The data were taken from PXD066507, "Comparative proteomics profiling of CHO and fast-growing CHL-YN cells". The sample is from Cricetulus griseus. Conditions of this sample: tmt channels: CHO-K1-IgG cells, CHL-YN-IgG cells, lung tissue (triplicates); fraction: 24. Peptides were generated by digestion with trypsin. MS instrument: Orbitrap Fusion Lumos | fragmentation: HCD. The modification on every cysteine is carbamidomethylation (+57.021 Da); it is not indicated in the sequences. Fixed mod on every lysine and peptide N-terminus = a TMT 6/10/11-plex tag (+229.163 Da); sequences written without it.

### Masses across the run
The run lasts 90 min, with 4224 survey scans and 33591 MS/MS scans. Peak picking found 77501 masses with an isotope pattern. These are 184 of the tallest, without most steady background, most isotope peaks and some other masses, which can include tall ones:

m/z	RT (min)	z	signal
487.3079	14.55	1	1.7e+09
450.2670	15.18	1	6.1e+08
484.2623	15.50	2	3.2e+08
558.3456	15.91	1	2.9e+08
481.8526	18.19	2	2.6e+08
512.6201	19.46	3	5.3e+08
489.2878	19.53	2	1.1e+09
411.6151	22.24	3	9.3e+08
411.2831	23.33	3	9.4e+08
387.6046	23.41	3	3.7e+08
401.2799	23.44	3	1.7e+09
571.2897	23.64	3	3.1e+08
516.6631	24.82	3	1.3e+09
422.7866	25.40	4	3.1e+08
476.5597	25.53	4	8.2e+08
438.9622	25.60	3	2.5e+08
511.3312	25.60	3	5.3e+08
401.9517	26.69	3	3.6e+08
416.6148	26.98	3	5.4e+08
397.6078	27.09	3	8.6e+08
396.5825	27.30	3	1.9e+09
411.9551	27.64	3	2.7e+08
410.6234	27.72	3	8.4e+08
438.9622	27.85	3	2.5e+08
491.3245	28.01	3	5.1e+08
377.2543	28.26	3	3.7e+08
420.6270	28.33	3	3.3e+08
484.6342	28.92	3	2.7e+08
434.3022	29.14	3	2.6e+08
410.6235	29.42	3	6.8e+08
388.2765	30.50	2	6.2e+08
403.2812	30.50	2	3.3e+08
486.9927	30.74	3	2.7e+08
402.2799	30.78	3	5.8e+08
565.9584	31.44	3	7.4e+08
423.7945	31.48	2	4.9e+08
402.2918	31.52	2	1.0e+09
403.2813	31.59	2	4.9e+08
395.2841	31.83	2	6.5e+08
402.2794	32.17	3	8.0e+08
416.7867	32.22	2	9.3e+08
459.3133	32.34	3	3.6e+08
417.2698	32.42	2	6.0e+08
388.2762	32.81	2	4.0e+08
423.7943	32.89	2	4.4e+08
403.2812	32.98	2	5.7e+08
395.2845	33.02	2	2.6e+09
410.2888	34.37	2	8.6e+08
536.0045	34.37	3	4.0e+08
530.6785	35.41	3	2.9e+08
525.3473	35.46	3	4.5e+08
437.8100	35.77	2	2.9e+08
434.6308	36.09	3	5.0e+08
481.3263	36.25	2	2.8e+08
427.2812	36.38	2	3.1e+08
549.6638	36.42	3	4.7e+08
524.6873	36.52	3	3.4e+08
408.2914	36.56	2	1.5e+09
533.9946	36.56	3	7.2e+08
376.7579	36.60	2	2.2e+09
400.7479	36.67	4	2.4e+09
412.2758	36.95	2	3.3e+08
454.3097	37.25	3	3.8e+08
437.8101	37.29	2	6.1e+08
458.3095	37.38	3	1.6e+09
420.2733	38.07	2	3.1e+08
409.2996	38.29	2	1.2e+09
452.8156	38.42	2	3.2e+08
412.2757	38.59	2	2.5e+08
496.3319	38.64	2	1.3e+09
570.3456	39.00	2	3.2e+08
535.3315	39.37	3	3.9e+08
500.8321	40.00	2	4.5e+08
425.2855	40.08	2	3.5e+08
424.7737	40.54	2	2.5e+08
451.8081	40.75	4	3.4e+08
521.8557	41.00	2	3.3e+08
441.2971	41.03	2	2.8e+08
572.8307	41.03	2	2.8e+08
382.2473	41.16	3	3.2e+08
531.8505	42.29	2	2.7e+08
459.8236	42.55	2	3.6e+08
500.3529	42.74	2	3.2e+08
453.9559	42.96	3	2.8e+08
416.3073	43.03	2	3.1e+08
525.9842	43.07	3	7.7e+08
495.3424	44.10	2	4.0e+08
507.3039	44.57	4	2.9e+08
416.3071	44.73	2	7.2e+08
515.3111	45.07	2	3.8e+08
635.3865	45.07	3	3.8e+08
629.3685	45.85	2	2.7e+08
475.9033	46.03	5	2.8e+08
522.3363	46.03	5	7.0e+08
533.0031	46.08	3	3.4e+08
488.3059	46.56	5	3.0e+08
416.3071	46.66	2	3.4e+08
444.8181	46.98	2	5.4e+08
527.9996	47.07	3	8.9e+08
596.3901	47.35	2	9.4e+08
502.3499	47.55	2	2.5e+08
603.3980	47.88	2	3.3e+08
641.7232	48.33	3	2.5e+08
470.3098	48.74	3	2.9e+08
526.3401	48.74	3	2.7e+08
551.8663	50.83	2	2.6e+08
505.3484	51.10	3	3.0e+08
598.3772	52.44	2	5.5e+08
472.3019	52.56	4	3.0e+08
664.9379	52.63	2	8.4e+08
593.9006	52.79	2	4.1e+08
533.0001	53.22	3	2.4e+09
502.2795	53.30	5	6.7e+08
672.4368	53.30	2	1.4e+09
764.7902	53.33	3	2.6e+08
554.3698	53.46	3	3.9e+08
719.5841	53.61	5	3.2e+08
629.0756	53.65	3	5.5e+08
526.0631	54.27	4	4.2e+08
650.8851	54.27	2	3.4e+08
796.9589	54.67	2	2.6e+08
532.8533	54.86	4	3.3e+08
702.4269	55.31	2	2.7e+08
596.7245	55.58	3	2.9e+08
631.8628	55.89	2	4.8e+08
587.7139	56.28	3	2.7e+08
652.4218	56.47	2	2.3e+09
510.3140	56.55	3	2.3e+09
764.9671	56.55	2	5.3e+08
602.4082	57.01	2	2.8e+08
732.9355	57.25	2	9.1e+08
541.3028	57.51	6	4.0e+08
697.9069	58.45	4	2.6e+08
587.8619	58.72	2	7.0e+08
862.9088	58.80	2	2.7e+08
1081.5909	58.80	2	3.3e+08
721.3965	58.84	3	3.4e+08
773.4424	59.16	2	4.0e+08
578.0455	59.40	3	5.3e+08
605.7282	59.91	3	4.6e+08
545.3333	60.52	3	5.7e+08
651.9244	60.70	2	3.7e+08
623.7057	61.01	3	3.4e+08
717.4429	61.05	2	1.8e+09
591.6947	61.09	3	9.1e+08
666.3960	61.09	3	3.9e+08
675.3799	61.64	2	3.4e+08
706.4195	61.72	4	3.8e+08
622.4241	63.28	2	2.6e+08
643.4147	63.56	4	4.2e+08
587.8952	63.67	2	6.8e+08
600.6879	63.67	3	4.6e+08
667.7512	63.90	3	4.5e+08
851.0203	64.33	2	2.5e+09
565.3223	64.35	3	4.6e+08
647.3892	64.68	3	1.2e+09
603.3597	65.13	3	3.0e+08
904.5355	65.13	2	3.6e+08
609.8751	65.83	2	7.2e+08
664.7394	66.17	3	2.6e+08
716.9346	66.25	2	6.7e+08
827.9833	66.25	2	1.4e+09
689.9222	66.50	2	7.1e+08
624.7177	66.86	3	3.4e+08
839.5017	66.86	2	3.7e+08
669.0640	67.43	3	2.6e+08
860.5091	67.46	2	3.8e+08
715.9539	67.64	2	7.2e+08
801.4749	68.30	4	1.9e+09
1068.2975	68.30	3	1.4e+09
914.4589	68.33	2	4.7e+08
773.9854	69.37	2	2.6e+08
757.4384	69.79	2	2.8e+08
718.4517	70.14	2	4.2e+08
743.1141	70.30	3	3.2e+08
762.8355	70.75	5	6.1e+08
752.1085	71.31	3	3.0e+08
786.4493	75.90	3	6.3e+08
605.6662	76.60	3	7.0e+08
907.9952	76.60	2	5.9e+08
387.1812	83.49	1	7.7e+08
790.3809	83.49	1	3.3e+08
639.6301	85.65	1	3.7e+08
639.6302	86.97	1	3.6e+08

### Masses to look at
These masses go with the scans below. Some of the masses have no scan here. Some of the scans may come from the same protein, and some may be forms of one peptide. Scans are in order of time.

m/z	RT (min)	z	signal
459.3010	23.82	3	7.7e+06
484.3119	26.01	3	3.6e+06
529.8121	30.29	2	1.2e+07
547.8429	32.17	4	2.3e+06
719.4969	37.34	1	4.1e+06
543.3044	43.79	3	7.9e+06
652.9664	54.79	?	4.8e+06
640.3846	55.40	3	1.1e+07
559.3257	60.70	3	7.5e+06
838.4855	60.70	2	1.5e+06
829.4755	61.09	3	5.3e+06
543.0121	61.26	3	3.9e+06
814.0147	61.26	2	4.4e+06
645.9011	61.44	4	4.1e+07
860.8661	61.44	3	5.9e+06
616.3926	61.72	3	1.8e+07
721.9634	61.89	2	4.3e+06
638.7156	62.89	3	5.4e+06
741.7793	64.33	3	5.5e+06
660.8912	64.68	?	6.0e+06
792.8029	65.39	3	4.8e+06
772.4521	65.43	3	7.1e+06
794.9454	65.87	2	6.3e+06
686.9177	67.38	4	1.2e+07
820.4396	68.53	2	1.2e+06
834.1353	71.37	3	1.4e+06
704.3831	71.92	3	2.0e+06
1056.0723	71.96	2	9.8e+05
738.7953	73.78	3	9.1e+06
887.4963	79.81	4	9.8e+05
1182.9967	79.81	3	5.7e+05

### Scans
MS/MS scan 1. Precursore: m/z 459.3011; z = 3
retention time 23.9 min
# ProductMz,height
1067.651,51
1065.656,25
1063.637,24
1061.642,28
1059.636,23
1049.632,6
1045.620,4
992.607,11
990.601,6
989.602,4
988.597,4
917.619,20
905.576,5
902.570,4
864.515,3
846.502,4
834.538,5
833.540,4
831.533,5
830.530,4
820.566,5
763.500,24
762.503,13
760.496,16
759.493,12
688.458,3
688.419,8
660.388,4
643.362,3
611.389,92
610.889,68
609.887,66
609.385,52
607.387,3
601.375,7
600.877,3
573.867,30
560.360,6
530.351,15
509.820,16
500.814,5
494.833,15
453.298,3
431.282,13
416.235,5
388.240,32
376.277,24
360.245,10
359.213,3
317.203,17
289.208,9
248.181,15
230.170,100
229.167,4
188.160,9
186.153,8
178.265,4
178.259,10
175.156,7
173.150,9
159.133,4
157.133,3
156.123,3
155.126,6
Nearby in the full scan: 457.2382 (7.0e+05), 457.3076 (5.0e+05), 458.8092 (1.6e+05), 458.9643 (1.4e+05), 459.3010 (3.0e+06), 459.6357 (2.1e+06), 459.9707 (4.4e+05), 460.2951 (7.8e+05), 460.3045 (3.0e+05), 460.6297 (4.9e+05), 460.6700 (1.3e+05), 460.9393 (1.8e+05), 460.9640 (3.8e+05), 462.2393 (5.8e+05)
Assigned peaks: 230.170 intact tag | 289.208 a1 | 317.203 b1 | 360.245 a2 | 376.277 y1 | 388.240 b2 | 431.282 a3 | 453.298 precursor-H2O^3 | 494.833 y5^2 | 500.814 b6^2 | 530.351 y6^2 | 643.362 b5 | 820.566 y3 | 917.619 y4
Sequences that fit:
* SAAPSKK (99%)

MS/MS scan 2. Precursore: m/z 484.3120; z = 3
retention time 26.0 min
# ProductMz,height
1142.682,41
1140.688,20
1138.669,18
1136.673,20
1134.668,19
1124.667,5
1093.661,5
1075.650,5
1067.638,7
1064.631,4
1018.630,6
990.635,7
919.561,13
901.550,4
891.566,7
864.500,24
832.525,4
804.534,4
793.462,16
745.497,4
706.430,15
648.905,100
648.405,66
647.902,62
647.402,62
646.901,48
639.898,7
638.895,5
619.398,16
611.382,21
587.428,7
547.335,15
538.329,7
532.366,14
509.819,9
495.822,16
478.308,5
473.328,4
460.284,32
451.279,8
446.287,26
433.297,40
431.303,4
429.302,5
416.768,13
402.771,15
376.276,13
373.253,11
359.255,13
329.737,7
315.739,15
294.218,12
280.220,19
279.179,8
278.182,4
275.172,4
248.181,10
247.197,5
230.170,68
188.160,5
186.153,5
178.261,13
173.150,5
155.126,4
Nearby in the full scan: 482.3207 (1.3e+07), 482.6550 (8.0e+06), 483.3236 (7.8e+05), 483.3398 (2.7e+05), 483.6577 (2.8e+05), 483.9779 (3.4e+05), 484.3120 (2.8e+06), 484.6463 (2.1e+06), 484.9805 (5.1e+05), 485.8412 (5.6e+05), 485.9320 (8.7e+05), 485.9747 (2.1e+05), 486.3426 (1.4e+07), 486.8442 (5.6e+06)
Assigned peaks: 230.170 intact tag | 294.218 b1^2 | 329.737 b2^2 | 373.253 b3^2 | 376.276 y1 | 416.768 b4^2 | 433.297 y2 | 451.279 b5-H2O^2 | 460.284 b5^2 | 478.308 precursor-H2O^3 | 509.819 b6^2 | 532.366 y3 | 538.329 b7^2 | 587.428 b1 | 619.398 y4 | 706.430 y5 | 745.497 b3 | 793.462 y6 | 804.534 a4 | 832.525 b4 | 864.500 y7 | 891.566 a5 | 901.550 b5-H2O | 919.561 b5 | 990.635 a6 | 1018.630 b6 | 1075.650 b7
Sequences that fit:
* KASSSVGK (99%)

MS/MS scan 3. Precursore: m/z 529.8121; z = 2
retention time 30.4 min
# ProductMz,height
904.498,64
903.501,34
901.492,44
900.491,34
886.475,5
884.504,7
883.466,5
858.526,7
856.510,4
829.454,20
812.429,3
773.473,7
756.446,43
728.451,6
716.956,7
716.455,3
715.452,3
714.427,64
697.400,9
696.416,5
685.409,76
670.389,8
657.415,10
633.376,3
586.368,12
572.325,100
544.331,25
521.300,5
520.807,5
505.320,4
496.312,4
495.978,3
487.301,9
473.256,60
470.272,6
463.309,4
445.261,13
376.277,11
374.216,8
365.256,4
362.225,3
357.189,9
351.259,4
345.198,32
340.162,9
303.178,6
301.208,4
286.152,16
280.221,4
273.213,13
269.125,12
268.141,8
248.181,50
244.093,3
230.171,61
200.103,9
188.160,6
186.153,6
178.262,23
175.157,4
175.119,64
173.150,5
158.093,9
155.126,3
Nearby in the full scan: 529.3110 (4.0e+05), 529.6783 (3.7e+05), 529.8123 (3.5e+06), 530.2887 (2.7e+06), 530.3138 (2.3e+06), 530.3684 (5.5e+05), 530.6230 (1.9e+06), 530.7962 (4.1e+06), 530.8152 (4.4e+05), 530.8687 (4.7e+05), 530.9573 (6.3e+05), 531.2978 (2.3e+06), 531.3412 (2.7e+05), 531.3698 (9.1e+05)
Assigned peaks: 158.093 y1-NH3 | 175.119 y1 | 200.103 internal AQ | 230.171 intact tag | 286.152 y2-NH3 | 303.178 y2 | 345.198 b1 | 357.189 y3-NH3 | 374.216 y3 | 445.261 a2 | 470.272 y4-NH3 | 473.256 b2 | 487.301 y4 | 520.807 precursor-H2O^2 | 521.300 precursor-NH3^2 | 544.331 a3 | 572.325 b3 | 586.368 y5 | 657.415 a4 | 685.409 b4 | 697.400 y6-NH3 | 714.427 y6 | 728.451 a5 | 756.446 b5 | 856.510 a6 | 884.504 b6
Sequences that fit:
* DQVLAQR (99%)

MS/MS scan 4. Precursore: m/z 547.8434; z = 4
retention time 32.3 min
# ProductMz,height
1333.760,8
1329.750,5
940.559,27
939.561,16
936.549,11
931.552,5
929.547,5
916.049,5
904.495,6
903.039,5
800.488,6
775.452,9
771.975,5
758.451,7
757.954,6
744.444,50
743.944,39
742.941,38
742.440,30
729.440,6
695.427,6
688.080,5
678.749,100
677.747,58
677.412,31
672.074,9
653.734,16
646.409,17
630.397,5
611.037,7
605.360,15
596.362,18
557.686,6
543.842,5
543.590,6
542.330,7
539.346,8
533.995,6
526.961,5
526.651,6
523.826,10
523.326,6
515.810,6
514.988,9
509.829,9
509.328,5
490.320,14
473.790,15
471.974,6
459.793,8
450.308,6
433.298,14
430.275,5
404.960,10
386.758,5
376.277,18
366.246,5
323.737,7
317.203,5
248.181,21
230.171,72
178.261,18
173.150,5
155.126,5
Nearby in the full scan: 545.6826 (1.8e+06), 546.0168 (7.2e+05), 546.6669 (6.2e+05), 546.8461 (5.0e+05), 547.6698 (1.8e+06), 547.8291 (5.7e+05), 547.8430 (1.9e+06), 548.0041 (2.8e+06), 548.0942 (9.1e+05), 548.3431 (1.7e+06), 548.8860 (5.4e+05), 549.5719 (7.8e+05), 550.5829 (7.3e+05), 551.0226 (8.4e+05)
Assigned peaks: 230.171 intact tag | 317.203 b1 | 366.246 b3^2 | 376.277 y1 | 471.974 b7^3 | 490.320 y2 | 514.988 b8^3 | 533.995 b9^3 | 543.590 precursor-NH3^4 | 543.842 precursor-NH3^4 iso1 | 646.409 y4 | 729.440 y9^2 | 757.954 y10^2 | 758.451 y10^2 iso1 | 771.975 b8^2 | 775.452 y5 | 800.488 b9^2 | 904.495 y6
Sequences that fit:
* SKGPVKEEGVNK (90%)

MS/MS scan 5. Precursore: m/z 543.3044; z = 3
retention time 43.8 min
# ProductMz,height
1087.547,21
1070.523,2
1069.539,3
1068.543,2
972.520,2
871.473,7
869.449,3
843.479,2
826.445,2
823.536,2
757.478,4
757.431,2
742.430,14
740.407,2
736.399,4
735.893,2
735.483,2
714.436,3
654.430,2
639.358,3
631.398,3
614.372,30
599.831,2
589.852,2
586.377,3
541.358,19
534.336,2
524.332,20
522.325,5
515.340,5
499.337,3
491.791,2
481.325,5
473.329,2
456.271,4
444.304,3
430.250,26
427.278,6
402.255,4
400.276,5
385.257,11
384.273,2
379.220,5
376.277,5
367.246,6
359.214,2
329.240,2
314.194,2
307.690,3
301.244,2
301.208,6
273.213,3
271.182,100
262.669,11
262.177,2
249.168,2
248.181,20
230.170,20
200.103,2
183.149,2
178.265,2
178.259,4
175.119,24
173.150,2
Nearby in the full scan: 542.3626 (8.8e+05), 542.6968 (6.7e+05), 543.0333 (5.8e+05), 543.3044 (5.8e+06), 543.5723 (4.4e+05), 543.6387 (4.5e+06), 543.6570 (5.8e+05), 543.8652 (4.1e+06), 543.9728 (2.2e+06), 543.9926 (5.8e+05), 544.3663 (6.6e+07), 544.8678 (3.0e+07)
Assigned peaks: 175.119 y1 | 200.103 internal AQ | 230.170 intact tag | 262.669 y4-NH3^2 | 271.182 y4^2 | 273.213 a1 | 301.208 b1 | 314.194 y2-NH3 | 367.246 internal PLR | 379.220 y6^2 | 402.255 a2 | 427.278 y3-NH3 | 430.250 b2 | 444.304 y3 | 515.340 a3 | 524.332 y4-NH3 | 541.358 y4 | 586.377 a4 | 599.831 y10^2 | 614.372 b4 | 639.358 y5-NH3 | 714.436 a5 | 740.407 y6-NH3 | 742.430 b5 | 757.431 y6 | 843.479 a6 | 869.449 y7-NH3 | 871.473 b6 | 972.520 b7 | 1068.543 y9-NH3 | 1069.539 b8-H2O | 1070.523 b8-NH3 | 1087.547 b8
Sequences that fit:
* AELAQETDPLRR (99%)

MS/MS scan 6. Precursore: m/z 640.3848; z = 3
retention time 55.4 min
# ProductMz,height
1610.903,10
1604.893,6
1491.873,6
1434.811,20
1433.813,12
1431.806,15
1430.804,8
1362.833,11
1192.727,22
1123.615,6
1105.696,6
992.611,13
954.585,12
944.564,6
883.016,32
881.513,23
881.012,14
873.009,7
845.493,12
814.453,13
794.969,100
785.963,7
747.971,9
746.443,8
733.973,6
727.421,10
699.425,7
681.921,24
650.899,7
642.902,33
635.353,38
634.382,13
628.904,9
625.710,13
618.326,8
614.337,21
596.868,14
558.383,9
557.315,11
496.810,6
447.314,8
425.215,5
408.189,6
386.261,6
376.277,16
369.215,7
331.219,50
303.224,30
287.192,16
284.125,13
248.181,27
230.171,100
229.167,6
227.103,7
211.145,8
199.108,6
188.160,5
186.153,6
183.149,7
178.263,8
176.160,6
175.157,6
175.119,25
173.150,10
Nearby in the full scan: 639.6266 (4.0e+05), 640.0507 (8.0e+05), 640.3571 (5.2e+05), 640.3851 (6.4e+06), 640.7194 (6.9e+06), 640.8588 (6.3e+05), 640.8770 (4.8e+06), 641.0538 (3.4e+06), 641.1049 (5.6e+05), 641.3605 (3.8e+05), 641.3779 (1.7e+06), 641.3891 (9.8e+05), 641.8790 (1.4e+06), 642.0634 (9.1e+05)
Assigned peaks: 175.119 y1 | 183.149 internal PL-CO | 199.108 internal PE-CO | 211.145 internal PL | 227.103 internal PE | 230.171 intact tag | 284.125 internal PEG | 303.224 a1 | 331.219 b1 | 408.189 y3-NH3 | 425.215 y3 | 496.810 y6^2 | 557.315 b3 | 558.383 internal SIK | 596.868 y8^2 | 614.337 b4 | 618.326 y5-NH3 | 634.382 precursor-H2O^3 | 635.353 y5 | 642.902 b8^2 | 681.921 y10^2 | 699.425 a5 | 727.421 b5 | 746.443 y11^2 | 747.971 b10^2 | 785.963 y12-H2O^2 | 794.969 y12^2 | 814.453 b6 | 992.611 y6 | 1105.696 y7 | 1192.727 y8 | 1362.833 y10 | 1491.873 y11
Sequences that fit:
* TPEGISIKPLYSR (99%)

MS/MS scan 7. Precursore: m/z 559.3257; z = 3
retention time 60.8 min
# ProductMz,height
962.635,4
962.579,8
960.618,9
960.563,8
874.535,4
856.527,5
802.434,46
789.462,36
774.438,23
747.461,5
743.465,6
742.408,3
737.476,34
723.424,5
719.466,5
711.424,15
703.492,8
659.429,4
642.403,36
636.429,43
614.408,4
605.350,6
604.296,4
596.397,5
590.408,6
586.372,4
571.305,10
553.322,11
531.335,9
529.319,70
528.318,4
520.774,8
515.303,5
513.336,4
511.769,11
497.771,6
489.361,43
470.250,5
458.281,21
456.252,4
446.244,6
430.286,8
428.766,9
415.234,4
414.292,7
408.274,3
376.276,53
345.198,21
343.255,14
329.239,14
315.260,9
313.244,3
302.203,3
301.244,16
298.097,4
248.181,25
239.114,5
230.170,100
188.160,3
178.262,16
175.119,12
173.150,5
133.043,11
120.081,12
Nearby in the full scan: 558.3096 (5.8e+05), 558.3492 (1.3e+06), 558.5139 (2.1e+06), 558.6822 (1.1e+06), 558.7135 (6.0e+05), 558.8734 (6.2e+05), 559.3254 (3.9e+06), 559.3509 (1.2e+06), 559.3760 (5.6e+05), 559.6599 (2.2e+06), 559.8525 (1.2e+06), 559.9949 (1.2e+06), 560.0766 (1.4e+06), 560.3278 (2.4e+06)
Assigned peaks: 120.081 imm. F | 133.043 imm. C(cam) | 230.170 intact tag | 239.114 internal HT | 298.097 internal CH | 315.260 a1 | 343.255 b1 | 376.276 y1 | 414.292 b2 | 428.766 y5-H2O^2 | 470.250 b6^2 | 489.361 y2 | 511.769 b7-H2O^2 | 520.774 b7^2 | 529.319 b3 | 553.322 precursor-H2O^3 | 614.408 a4 | 636.429 y3 | 642.403 b4 | 719.466 y4-H2O | 737.476 y4 | 774.438 a5 | 802.434 b5 | 856.527 y5-H2O | 874.535 y5
Sequences that fit:
* IADLCHTFIK (99%)

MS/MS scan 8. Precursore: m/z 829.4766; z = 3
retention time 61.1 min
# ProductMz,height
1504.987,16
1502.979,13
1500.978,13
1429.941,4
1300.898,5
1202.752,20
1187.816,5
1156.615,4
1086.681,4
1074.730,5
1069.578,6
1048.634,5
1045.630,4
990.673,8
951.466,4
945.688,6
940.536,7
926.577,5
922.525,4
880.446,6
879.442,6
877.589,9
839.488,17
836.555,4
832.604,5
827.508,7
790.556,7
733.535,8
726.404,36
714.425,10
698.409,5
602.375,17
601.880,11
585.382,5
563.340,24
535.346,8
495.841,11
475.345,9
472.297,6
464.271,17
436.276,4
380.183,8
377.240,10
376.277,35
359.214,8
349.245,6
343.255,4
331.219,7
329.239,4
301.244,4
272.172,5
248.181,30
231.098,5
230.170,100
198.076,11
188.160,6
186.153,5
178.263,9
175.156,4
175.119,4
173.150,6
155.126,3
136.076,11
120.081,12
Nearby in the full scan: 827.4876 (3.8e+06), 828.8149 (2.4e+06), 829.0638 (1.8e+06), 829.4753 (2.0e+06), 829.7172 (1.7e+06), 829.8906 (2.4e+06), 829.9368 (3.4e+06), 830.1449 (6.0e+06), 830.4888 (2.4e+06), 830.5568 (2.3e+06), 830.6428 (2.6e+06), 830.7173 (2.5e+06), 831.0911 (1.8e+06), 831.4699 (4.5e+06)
Assigned peaks: 120.081 imm. F | 136.076 imm. Y | 230.170 intact tag | 231.098 internal TE | 349.245 a1 | 376.277 y1 | 377.240 b1 | 436.276 a2 | 464.271 b2 | 495.841 y5^2 | 535.346 a3 | 563.340 b3 | 601.880 y7^2 | 698.409 a4 | 726.404 b4 | 733.535 y2 | 790.556 y3 | 839.488 b5 | 877.589 y4 | 922.525 b6-H2O | 940.536 b6 | 990.673 y5 | 1069.578 b7 | 1156.615 b8 | 1202.752 y7
Sequences that fit:
* FSVYITESQPDLSGKK (99%)

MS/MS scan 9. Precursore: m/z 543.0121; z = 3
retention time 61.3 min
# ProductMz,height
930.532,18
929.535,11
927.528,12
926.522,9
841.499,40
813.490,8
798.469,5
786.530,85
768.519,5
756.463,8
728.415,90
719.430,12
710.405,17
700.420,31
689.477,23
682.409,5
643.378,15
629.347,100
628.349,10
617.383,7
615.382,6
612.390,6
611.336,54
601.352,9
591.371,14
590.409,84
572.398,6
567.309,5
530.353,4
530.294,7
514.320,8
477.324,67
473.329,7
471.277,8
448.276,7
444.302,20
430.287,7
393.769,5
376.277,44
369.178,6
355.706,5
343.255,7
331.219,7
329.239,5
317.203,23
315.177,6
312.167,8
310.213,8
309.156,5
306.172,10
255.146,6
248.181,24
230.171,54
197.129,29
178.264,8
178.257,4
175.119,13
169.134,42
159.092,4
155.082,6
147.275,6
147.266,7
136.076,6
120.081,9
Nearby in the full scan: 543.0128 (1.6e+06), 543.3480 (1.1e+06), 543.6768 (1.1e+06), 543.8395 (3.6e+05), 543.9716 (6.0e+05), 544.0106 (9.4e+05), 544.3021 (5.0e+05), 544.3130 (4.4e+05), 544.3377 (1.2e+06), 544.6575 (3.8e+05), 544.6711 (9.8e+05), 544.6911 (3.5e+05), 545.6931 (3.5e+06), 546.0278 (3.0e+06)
Assigned peaks: 155.082 internal PG | 169.134 internal PV-CO | 197.129 internal PV | 230.171 intact tag | 310.213 internal VLP | 317.203 b1 | 376.277 y1 | 393.769 y5^2 | 471.277 b3 | 477.324 y2 | 572.398 y3-H2O | 590.409 y3 | 601.352 a5 | 611.336 b5-H2O | 629.347 b5 | 689.477 y4 | 700.420 a6 | 710.405 b6-H2O | 728.415 b6 | 768.519 y5-H2O | 786.530 y5 | 841.499 b7
Sequences that fit:
* SPGASVLPVLTK (99%)

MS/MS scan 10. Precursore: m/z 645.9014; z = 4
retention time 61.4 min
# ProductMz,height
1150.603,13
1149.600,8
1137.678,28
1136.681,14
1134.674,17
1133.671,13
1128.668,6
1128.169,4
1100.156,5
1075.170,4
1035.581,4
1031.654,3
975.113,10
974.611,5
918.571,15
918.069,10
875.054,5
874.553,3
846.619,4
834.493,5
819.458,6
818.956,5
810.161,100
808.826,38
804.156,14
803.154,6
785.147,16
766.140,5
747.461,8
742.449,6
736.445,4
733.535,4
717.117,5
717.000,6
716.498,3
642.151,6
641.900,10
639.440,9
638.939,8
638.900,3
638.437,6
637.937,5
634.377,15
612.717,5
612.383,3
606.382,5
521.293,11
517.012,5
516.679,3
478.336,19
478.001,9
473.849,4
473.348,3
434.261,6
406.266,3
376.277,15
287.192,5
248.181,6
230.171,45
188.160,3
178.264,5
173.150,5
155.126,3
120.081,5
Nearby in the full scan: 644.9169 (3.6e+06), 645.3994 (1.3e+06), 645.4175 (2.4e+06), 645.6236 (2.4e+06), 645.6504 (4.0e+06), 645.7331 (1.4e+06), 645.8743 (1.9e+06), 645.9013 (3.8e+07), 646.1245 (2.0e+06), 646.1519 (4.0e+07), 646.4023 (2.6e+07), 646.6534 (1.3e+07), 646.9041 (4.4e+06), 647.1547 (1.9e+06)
Assigned peaks: 120.081 imm. F | 230.171 intact tag | 287.192 b1 | 376.277 y1 | 406.266 a2 | 434.261 b2 | 473.348 y4^2 | 473.849 y4^2 iso1 | 478.001 y6^3 | 521.293 b3 | 606.382 a4 | 634.377 b4 | 716.498 y6^2 | 733.535 y2 | 747.461 b5 | 834.493 b6 | 846.619 y3 | 1149.600 b9
Sequences that fit:
* GFSLLSAEDKEVLKK (99%)

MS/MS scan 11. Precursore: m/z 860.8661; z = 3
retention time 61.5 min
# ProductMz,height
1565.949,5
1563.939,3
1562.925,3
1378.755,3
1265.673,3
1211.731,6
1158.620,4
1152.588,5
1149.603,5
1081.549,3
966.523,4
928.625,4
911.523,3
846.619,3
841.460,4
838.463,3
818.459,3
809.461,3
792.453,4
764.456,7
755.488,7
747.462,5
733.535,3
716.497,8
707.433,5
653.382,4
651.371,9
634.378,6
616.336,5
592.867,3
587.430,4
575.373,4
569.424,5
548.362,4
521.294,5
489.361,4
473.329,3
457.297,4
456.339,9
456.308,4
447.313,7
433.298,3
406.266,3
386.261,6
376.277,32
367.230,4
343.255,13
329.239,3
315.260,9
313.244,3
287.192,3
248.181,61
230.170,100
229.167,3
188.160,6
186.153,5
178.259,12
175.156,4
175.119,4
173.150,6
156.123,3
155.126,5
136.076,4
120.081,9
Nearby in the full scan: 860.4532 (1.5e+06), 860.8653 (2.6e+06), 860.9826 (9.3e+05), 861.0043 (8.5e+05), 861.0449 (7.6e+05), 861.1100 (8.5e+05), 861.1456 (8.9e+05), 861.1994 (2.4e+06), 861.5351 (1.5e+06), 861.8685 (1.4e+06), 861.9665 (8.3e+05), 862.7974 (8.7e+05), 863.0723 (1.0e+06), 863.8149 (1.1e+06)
Same neutral mass as scan 10, at another charge and at about the same time. Recurring here: that scan's b3, b4, b5, b9, y1, y2, y3 and y6^2.
Assigned peaks: 120.081 imm. F | 230.170 intact tag | 287.192 b1 | 376.277 y1 | 406.266 a2 | 521.294 b3 | 634.378 b4 | 716.497 y6^2 | 733.535 y2 | 747.462 b5 | 818.459 b11^2 | 846.619 y3 | 1149.603 b9
Sequences that fit:
* GFSLLSAEDKEVLKK (99%)

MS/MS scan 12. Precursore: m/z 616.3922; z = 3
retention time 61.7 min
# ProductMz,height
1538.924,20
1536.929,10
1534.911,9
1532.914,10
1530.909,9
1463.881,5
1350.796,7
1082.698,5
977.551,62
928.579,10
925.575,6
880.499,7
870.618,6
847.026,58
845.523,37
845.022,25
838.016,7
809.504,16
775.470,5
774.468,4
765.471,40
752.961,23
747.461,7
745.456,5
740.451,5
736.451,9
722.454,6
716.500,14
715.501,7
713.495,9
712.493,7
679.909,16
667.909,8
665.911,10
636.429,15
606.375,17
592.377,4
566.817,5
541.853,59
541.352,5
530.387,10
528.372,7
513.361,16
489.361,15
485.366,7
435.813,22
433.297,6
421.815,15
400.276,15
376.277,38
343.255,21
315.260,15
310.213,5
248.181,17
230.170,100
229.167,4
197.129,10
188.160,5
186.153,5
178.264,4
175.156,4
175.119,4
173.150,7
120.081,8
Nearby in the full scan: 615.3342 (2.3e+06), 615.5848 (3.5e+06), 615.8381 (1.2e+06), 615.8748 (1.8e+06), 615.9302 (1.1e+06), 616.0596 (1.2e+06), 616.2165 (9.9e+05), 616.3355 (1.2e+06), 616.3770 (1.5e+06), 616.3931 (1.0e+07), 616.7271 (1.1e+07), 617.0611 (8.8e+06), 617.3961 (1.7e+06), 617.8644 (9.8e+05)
Assigned peaks: 120.081 imm. F | 230.170 intact tag | 315.260 a1 | 343.255 b1 | 376.277 y1 | 400.276 b2 | 435.813 b4^2 | 485.366 a3 | 489.361 y2 | 513.361 b3 | 528.372 internal GLK | 541.853 b6^2 | 606.375 b7^2 | 636.429 y3 | 667.909 y7^2 | 679.909 b8^2 | 736.451 b9^2 | 747.461 y4-H2O | 752.961 y9^2 | 765.471 y4 | 870.618 b4 | 880.499 y5 | 977.551 y6 | 1082.698 b6
Sequences that fit:
* LGLKPDEFIK (99%)

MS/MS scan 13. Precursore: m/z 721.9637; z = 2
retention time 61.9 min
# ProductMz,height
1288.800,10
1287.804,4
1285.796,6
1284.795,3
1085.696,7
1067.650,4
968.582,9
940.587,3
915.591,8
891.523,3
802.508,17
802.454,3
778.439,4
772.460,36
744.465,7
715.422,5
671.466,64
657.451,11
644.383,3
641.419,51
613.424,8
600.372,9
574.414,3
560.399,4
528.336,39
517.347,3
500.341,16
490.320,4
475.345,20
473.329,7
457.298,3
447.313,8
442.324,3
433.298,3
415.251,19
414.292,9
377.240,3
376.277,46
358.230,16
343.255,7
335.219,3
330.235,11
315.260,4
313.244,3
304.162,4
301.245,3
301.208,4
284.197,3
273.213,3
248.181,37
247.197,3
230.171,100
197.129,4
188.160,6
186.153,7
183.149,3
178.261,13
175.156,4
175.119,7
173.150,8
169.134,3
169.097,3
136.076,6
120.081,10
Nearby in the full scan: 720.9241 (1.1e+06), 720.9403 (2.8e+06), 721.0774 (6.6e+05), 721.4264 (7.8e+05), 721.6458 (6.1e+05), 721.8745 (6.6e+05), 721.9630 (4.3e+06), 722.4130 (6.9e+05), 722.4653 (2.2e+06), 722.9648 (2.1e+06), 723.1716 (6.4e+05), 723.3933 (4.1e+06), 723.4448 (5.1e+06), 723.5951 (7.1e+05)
Assigned peaks: 169.134 internal PV-CO | 197.129 internal PV | 230.171 intact tag | 284.197 internal GLL | 330.235 a1 | 358.230 b1 | 376.277 y1 | 415.251 b2 | 475.345 y2 | 500.341 a3 | 528.336 b3 | 574.414 y3 | 613.424 a4 | 641.419 b4 | 671.466 y4 | 744.465 a5 | 772.460 b5 | 802.508 y5 | 915.591 y6 | 940.587 a7 | 968.582 b7 | 1067.650 b8 | 1085.696 y8
Sequences that fit:
* QGLLMPVVK (99%)

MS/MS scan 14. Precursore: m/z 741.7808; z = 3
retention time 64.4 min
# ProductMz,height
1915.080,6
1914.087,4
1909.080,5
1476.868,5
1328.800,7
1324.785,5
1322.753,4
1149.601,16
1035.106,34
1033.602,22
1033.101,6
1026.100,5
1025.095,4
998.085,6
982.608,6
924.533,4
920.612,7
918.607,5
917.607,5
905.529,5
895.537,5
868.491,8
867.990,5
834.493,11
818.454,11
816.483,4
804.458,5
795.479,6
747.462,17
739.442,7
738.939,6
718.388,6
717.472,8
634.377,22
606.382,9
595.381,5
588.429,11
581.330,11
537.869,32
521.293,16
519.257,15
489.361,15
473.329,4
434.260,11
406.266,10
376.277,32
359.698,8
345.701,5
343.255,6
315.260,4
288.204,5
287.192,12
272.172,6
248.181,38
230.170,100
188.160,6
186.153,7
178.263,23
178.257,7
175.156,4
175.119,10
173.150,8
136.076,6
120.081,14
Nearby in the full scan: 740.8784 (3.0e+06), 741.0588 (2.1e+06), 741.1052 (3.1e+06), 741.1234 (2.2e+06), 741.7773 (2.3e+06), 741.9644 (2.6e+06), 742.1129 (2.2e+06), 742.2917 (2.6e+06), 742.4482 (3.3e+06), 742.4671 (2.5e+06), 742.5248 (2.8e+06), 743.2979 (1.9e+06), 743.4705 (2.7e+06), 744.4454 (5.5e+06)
Relative to scan 11, the neutral mass is about 357.26 Da lighter. Shared peaks include scan 11's b1, b3, b4, b5, b9, b11^2 and y1. Shifted by that mass, divided by the ion's charge: that scan's y3 to 489.361 (y2 here), y6^2 to 537.869 (y5^2 here).
Assigned peaks: 120.081 imm. F | 230.170 intact tag | 287.192 b1 | 376.277 y1 | 406.266 a2 | 434.260 b2 | 489.361 y2 | 521.293 b3 | 537.869 y5^2 | 588.429 y3 | 595.381 y6^2 | 606.382 a4 | 634.377 b4 | 717.472 y4 | 738.939 y9^2 | 739.442 y9^2 iso1 | 747.462 b5 | 795.479 y10^2 | 816.483 b6-H2O | 818.454 b11^2 | 834.493 b6 | 867.990 b12^2 | 868.491 b12^2 iso1 | 895.537 y12^2 | 905.529 b7 | 924.533 b13^2 | 1149.601 b9 | 1476.868 y9
Sequences that fit:
* GFSLLSAEDKEVLK (99%)

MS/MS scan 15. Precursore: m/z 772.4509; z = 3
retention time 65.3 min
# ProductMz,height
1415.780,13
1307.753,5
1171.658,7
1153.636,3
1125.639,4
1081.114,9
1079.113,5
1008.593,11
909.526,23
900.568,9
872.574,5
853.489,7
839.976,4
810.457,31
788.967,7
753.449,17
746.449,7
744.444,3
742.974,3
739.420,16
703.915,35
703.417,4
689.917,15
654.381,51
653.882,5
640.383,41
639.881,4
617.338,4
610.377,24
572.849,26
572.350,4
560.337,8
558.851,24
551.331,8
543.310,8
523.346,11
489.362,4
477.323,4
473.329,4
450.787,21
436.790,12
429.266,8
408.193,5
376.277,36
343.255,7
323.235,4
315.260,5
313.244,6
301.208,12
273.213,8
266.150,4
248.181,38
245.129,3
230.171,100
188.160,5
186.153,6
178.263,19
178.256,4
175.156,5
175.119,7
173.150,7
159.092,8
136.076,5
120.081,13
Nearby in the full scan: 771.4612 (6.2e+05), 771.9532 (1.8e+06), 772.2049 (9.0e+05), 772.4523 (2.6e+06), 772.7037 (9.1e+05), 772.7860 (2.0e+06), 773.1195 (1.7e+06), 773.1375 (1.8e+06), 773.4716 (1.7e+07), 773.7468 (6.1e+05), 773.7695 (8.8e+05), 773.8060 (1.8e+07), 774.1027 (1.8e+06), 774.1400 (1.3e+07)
Assigned peaks: 120.081 imm. F | 136.076 imm. Y | 230.171 intact tag | 245.129 internal PF | 273.213 a1 | 301.208 b1 | 376.277 y1 | 408.193 internal PFY | 429.266 b2 | 450.787 b4^2 | 523.346 y2 | 543.310 b3 | 572.849 b6^2 | 610.377 y3 | 654.381 b7^2 | 703.915 b8^2 | 739.420 y4 | 744.444 b9-H2O^2 | 753.449 b9^2 | 788.967 b10^2 | 810.457 y5 | 853.489 b11^2 | 872.574 a4 | 900.568 b4 | 909.526 y6 | 1008.593 y7 | 1171.658 y8 | 1307.753 b7 | 1415.780 y10
Sequences that fit:
* AQNKPFYVVAESFK (99%)

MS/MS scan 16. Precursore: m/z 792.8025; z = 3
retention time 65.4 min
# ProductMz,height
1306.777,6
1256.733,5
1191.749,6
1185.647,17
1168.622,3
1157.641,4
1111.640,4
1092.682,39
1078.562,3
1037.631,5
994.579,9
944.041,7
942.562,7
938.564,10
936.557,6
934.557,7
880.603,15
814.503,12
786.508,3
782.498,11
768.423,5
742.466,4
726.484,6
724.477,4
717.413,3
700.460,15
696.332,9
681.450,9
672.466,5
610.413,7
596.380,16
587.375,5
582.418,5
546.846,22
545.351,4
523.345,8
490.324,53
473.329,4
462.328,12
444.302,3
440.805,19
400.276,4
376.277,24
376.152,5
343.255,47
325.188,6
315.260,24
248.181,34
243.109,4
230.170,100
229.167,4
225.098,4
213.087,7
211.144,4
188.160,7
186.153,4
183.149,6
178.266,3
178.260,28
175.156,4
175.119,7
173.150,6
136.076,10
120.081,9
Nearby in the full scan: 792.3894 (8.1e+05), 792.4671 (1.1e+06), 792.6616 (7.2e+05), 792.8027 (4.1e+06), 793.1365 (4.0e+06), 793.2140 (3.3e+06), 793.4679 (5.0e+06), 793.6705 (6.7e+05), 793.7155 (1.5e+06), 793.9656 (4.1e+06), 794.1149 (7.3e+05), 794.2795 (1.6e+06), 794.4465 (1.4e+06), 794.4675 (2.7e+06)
Assigned peaks: 120.081 imm. F | 183.149 internal PL-CO | 211.144 internal PL | 213.087 internal PD | 230.170 intact tag | 243.109 internal NQ | 315.260 a1 | 325.188 internal PLN | 343.255 b1 | 376.277 y1 | 440.805 y3^2 | 462.328 a2 | 490.324 b2 | 523.345 y2 | 546.846 y5^2 | 587.375 b3 | 596.380 y6^2 | 672.466 a4 | 696.332 internal PLNQQD | 700.460 b4 | 717.413 internal PDKF | 786.508 a5 | 814.503 b5 | 880.603 y3 | 942.562 b6 | 944.041 y12^2 | 1092.682 y5 | 1168.622 b8-NH3 | 1185.647 b8 | 1191.749 y6 | 1306.777 y7
Sequences that fit:
* LFPLNQQDVPDKFK (99%)

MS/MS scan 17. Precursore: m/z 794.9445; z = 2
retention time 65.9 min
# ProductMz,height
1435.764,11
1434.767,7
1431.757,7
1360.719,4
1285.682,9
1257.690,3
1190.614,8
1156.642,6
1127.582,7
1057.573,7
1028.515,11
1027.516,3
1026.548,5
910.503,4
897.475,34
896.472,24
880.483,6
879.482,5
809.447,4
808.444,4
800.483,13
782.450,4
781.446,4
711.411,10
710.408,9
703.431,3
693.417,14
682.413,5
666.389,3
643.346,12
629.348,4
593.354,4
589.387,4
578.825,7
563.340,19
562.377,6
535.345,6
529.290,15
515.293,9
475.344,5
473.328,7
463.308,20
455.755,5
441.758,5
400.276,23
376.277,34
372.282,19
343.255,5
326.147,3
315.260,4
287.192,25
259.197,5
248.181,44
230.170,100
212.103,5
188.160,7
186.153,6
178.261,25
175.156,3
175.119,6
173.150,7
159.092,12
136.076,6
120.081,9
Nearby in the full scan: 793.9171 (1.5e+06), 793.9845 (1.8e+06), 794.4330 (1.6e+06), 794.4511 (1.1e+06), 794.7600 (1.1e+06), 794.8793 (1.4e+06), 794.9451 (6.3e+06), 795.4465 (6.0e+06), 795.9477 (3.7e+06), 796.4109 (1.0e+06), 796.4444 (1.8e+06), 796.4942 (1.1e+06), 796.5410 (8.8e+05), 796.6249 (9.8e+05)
Assigned peaks: 120.081 imm. F | 136.076 imm. Y | 230.170 intact tag | 259.197 a1 | 287.192 b1 | 372.282 a2 | 376.277 y1 | 400.276 b2 | 463.308 y2 | 535.345 a3 | 562.377 y3 | 563.340 b3 | 643.346 y9-NH3^2 | 682.413 a4 | 693.417 y4 | 710.408 b4 | 781.446 b5 | 808.444 y5 | 879.482 y6 | 896.472 b6 | 1026.548 y7 | 1027.516 b7 | 1285.682 y9-NH3
Sequences that fit:
* GIYFADMVSK (99%)

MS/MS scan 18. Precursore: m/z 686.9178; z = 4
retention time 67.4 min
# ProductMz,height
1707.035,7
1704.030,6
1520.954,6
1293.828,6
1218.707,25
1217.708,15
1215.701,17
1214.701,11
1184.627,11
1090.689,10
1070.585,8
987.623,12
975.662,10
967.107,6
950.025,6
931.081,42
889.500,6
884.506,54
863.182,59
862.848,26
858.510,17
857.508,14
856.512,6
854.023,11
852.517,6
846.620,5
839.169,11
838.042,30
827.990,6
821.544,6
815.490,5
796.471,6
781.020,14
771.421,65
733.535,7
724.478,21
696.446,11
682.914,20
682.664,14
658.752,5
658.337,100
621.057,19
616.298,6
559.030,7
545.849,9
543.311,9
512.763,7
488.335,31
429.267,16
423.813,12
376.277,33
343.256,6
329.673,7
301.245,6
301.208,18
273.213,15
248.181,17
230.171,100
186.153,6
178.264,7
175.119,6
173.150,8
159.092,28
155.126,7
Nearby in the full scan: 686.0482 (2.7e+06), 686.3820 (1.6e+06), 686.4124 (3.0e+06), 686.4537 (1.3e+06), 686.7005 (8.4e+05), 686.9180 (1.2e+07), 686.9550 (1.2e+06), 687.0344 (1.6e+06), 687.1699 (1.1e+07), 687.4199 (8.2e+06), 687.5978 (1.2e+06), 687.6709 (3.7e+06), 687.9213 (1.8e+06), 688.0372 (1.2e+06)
Assigned peaks: 159.092 imm. W | 230.171 intact tag | 273.213 a1 | 301.208 b1 | 376.277 y1 | 423.813 y3^2 | 429.267 b2 | 488.335 y4^2 | 543.311 b3 | 545.849 y5^2 | 559.030 y8^3 | 621.057 y9^3 | 658.337 b4 | 658.752 y10^3 | 682.664 precursor-NH3^4 | 682.914 precursor-NH3^4 iso1 | 696.446 y11^3 | 724.478 y6^2 | 733.535 y2 | 771.421 b5 | 781.020 y7^2 | 815.490 y14^3 | 827.990 b10^2 | 838.042 y8^2 | 846.620 y3 | 856.512 a6 | 884.506 b6 | 931.081 y9^2 | 950.025 b12^2 | 975.662 y4 | 987.623 y10^2 | 1070.585 b7 | 1090.689 y5 | 1184.627 b8
Sequences that fit:
* AQNDLIWNIKDELKK (99%)

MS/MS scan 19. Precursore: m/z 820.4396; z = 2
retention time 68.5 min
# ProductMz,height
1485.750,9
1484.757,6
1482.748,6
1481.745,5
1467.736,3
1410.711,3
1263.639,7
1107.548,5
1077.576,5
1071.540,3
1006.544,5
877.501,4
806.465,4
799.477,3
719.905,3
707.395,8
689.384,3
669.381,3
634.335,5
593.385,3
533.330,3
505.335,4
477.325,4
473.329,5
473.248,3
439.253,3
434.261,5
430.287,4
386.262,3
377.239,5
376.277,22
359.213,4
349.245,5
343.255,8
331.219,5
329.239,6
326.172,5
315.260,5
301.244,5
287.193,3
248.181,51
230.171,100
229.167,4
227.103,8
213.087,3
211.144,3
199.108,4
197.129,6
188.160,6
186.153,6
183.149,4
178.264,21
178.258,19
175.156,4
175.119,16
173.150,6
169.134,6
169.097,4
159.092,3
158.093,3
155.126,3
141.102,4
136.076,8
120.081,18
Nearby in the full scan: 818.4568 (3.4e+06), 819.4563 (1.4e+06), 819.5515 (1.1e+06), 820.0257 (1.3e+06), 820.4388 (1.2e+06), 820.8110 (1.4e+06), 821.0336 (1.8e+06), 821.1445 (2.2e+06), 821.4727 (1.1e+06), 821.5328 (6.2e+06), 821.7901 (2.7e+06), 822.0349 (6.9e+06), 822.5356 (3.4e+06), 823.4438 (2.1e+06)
Assigned peaks: 120.081 imm. F | 158.093 y1-NH3 | 175.119 y1 | 230.171 intact tag | 349.245 a1 | 377.239 b1 | 434.261 b2 | 505.335 a3 | 533.330 b3 | 634.335 y6 | 689.384 b5-H2O | 707.395 b5 | 806.465 b6 | 877.501 b7 | 1006.544 b8 | 1077.576 b9 | 1107.548 y11 | 1263.639 y13
Sequences that fit:
* FGVSSVAEAMSLGR (99%)

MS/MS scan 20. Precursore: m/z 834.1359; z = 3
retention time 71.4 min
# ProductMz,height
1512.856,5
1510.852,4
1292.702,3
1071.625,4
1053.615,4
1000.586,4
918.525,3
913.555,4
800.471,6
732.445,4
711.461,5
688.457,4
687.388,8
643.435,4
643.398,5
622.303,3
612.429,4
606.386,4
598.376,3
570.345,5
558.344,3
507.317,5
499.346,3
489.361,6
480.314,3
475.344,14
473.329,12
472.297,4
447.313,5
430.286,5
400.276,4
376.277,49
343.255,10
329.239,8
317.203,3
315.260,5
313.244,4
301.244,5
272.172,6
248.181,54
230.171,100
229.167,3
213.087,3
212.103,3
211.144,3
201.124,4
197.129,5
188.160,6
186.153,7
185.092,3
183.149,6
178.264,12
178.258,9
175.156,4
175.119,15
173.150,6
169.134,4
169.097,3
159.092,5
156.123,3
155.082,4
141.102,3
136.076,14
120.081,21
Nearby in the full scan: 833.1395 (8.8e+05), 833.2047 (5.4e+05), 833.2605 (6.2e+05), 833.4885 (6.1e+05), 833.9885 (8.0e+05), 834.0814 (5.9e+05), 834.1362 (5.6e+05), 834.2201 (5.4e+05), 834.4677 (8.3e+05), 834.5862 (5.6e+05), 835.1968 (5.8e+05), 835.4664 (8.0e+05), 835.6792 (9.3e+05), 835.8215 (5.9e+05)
Assigned peaks: 159.092 imm. W | 230.171 intact tag | 317.203 b1 | 376.277 y1 | 430.286 b2 | 475.344 y2 | 558.344 b3 | 687.388 b4 | 732.445 y5 | 800.471 b5 | 913.555 b6 | 918.525 y6 | 1000.586 b7 | 1053.615 b8-H2O | 1071.625 b8 | 1292.702 y10
Sequences that fit:
* SLQELLSAHSLSSWGAEVK (99%)

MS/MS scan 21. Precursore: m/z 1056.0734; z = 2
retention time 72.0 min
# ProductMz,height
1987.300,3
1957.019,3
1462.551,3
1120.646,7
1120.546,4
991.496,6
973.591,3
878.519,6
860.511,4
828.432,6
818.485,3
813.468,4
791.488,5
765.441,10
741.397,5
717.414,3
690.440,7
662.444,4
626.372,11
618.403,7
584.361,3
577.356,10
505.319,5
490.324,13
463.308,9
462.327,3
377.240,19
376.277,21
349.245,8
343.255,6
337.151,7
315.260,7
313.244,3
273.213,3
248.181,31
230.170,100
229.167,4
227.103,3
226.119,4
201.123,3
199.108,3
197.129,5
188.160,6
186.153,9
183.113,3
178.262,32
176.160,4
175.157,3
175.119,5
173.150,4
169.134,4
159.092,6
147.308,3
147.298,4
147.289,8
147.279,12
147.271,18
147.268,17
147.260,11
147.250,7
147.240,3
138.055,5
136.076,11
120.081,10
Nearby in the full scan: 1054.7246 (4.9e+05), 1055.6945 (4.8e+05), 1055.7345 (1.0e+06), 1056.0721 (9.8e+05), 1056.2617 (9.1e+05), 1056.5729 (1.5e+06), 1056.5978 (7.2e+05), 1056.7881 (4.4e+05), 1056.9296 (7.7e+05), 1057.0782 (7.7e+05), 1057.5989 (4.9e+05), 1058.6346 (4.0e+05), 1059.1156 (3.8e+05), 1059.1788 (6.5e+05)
Assigned peaks: 120.081 imm. F | 136.076 imm. Y | 230.170 intact tag | 349.245 a1 | 376.277 y1 | 377.240 b1 | 462.327 a2 | 463.308 y2 | 490.324 b2 | 577.356 b3 | 626.372 y3 | 662.444 a4 | 690.440 b4 | 741.397 y4 | 791.488 b5 | 828.432 y5 | 860.511 b6-H2O | 878.519 b6 | 973.591 b7-H2O | 991.496 y6 | 1120.546 y7 | 1120.646 b8
Sequences that fit:
* FISLTSLEYSDYSK (99%)

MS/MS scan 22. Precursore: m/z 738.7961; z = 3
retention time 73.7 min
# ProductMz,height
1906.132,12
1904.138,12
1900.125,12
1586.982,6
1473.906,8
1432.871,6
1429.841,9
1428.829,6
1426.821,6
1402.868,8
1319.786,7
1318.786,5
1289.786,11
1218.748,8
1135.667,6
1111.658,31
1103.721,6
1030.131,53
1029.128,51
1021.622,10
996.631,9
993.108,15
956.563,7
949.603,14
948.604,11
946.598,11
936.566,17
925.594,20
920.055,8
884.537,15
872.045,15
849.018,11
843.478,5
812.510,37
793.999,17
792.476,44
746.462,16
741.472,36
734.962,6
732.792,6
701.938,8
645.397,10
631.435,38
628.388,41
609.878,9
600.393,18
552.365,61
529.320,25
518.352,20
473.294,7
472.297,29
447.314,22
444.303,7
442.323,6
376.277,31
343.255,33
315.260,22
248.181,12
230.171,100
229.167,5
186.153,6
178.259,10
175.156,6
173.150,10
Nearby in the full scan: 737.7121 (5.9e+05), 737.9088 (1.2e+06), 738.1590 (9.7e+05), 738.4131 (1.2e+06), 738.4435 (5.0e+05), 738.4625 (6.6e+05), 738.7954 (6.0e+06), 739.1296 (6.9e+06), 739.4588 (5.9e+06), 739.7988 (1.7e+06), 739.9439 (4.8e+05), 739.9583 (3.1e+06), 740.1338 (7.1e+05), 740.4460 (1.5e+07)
Assigned peaks: 230.171 intact tag | 315.260 a1 | 343.255 b1 | 376.277 y1 | 444.303 a2 | 447.314 y2 | 472.297 b2 | 473.294 internal DK | 518.352 y3 | 529.320 b3 | 552.365 y6^2 | 600.393 a4 | 609.878 y7^2 | 628.388 b4 | 631.435 y4 | 645.397 y8^2 | 701.938 y9^2 | 732.792 precursor-H2O^3 | 734.962 b10^2 | 741.472 b5 | 746.462 y5 | 792.476 b11^2 | 793.999 y11^2 | 812.510 b6 | 849.018 b12^2 | 872.045 y13^2 | 884.537 b13^2 | 920.055 b14^2 | 925.594 b7 | 936.566 y14^2 | 996.631 b8 | 1103.721 y6 | 1111.658 b9 | 1218.748 y7 | 1289.786 y8 | 1402.868 y9 | 1473.906 y10 | 1586.982 y11
Sequences that fit:
* LEGVLALADKDLAAK (75%)
* other (25%)

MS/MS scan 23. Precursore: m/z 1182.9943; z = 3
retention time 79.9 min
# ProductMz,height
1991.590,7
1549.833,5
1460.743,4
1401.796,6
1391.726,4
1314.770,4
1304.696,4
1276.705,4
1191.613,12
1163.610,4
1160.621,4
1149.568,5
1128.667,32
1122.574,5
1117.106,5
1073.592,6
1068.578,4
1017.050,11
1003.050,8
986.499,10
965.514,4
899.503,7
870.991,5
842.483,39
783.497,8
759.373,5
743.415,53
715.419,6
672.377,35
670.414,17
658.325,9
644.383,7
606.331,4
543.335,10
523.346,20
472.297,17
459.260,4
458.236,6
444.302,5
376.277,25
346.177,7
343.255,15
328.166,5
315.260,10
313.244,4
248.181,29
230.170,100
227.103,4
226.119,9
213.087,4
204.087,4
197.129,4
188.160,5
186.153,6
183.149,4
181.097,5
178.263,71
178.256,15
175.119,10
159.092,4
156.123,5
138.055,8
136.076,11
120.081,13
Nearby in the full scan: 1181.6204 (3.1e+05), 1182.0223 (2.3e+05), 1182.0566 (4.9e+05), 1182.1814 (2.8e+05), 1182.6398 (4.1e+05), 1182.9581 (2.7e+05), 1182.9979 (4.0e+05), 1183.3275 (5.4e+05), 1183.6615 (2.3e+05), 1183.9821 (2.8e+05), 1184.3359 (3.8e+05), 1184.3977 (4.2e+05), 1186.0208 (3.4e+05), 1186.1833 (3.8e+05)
Assigned peaks: 120.081 imm. F | 136.076 imm. Y | 197.129 internal VP | 227.103 internal PE | 230.170 intact tag | 315.260 a1 | 328.166 internal PTF-H2O | 343.255 b1 | 346.177 internal PTF | 376.277 y1 | 444.302 a2 | 459.260 internal PTFL | 472.297 b2 | 523.346 y2 | 543.335 b3 | 606.331 internal PTFLF | 644.383 a4 | 670.414 y3 | 672.377 b4 | 715.419 a5 | 743.415 b5 | 783.497 y4 | 842.483 b6 | 870.991 b12^2 | 899.503 internal PEVSEK | 1017.050 b14^2 | 1068.578 b8 | 1073.592 b15^2 | 1117.106 b16^2 | 1128.667 y7 | 1160.621 b17^2 | 1314.770 y9 | 1401.796 y10
Sequences that fit:
* LEAEAVPEVSEKYEISSVPTFLFFK (99%)

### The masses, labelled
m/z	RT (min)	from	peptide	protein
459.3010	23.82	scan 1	SAAPSKK	PARP1
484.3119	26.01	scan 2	KASSSVGK	Fip1l1
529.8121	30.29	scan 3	DQVLAQR	Mmut
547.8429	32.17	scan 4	SKGPVKEEGVNK	a variant or close relative of PARP1
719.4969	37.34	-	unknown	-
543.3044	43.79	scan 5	AELAQETDPLRR	Pold1
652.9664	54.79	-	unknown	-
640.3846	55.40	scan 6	TPEGISIKPLYSR	Mmut
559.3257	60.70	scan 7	IADLCHTFIK	Eif2b1
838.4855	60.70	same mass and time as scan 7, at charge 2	IADLCHTFIK	Eif2b1
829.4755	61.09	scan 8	FSVYITESQPDLSGKK	Eif2b1
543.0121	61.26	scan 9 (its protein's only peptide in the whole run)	SPGASVLPVLTK	Tkfc (rests on one peptide)
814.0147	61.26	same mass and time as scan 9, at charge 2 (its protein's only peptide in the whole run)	SPGASVLPVLTK	Tkfc (rests on one peptide)
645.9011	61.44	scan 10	GFSLLSAEDKEVLKK	PARP1
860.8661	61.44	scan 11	GFSLLSAEDKEVLKK	PARP1
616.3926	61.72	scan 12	LGLKPDEFIK	Pold1
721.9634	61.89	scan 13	QGLLMPVVK	Pold1
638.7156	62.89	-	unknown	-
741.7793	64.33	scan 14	GFSLLSAEDKEVLK	PARP1
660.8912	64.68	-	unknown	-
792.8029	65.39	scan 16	LFPLNQQDVPDKFK	Eif2b1
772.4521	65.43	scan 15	AQNKPFYVVAESFK	Eif2b1
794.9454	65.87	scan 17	GIYFADMVSK	PARP1
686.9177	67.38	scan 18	AQNDLIWNIKDELKK	PARP1
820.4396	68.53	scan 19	FGVSSVAEAMSLGR	Pold1
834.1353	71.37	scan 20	SLQELLSAHSLSSWGAEVK	PARP1
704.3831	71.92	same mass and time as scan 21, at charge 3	FISLTSLEYSDYSK	Eif2b1
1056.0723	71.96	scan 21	FISLTSLEYSDYSK	Eif2b1
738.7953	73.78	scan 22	LEGVLALADKDLAAK (uncertain)	-
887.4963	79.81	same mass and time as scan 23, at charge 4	LEAEAVPEVSEKYEISSVPTFLFFK	Glrx3
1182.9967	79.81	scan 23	LEAEAVPEVSEKYEISSVPTFLFFK	Glrx3

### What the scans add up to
- Scans 1, 4, 10, 11, 14, 17, 18 and 20: 7 peptides of Poly [ADP-ribose] polymerase 1 (PARP1, Q9R152) or of its close relatives.
- Scans 3 and 6: 2 peptides of Methylmalonyl-CoA mutase, mitochondrial (Mmut, A0A061ILK7). These scans cover residues 61-73 and 524-530 of its 748 residues.
- Scans 5, 12, 13 and 19: 4 peptides of DNA polymerase (Pold1, A0A8C2LHP4). These scans cover residues 562-570, 626-635, 668-679 and 759-772 of its 1103 residues.
- Scans 7, 8, 15, 16 and 21: 5 peptides of Translation initiation factor eIF2B subunit alpha (Eif2b1, A0A8C2MXF7). These scans cover residues 75-88, 111-120, 148-163, 221-234 and 238-251 of its 305 residues.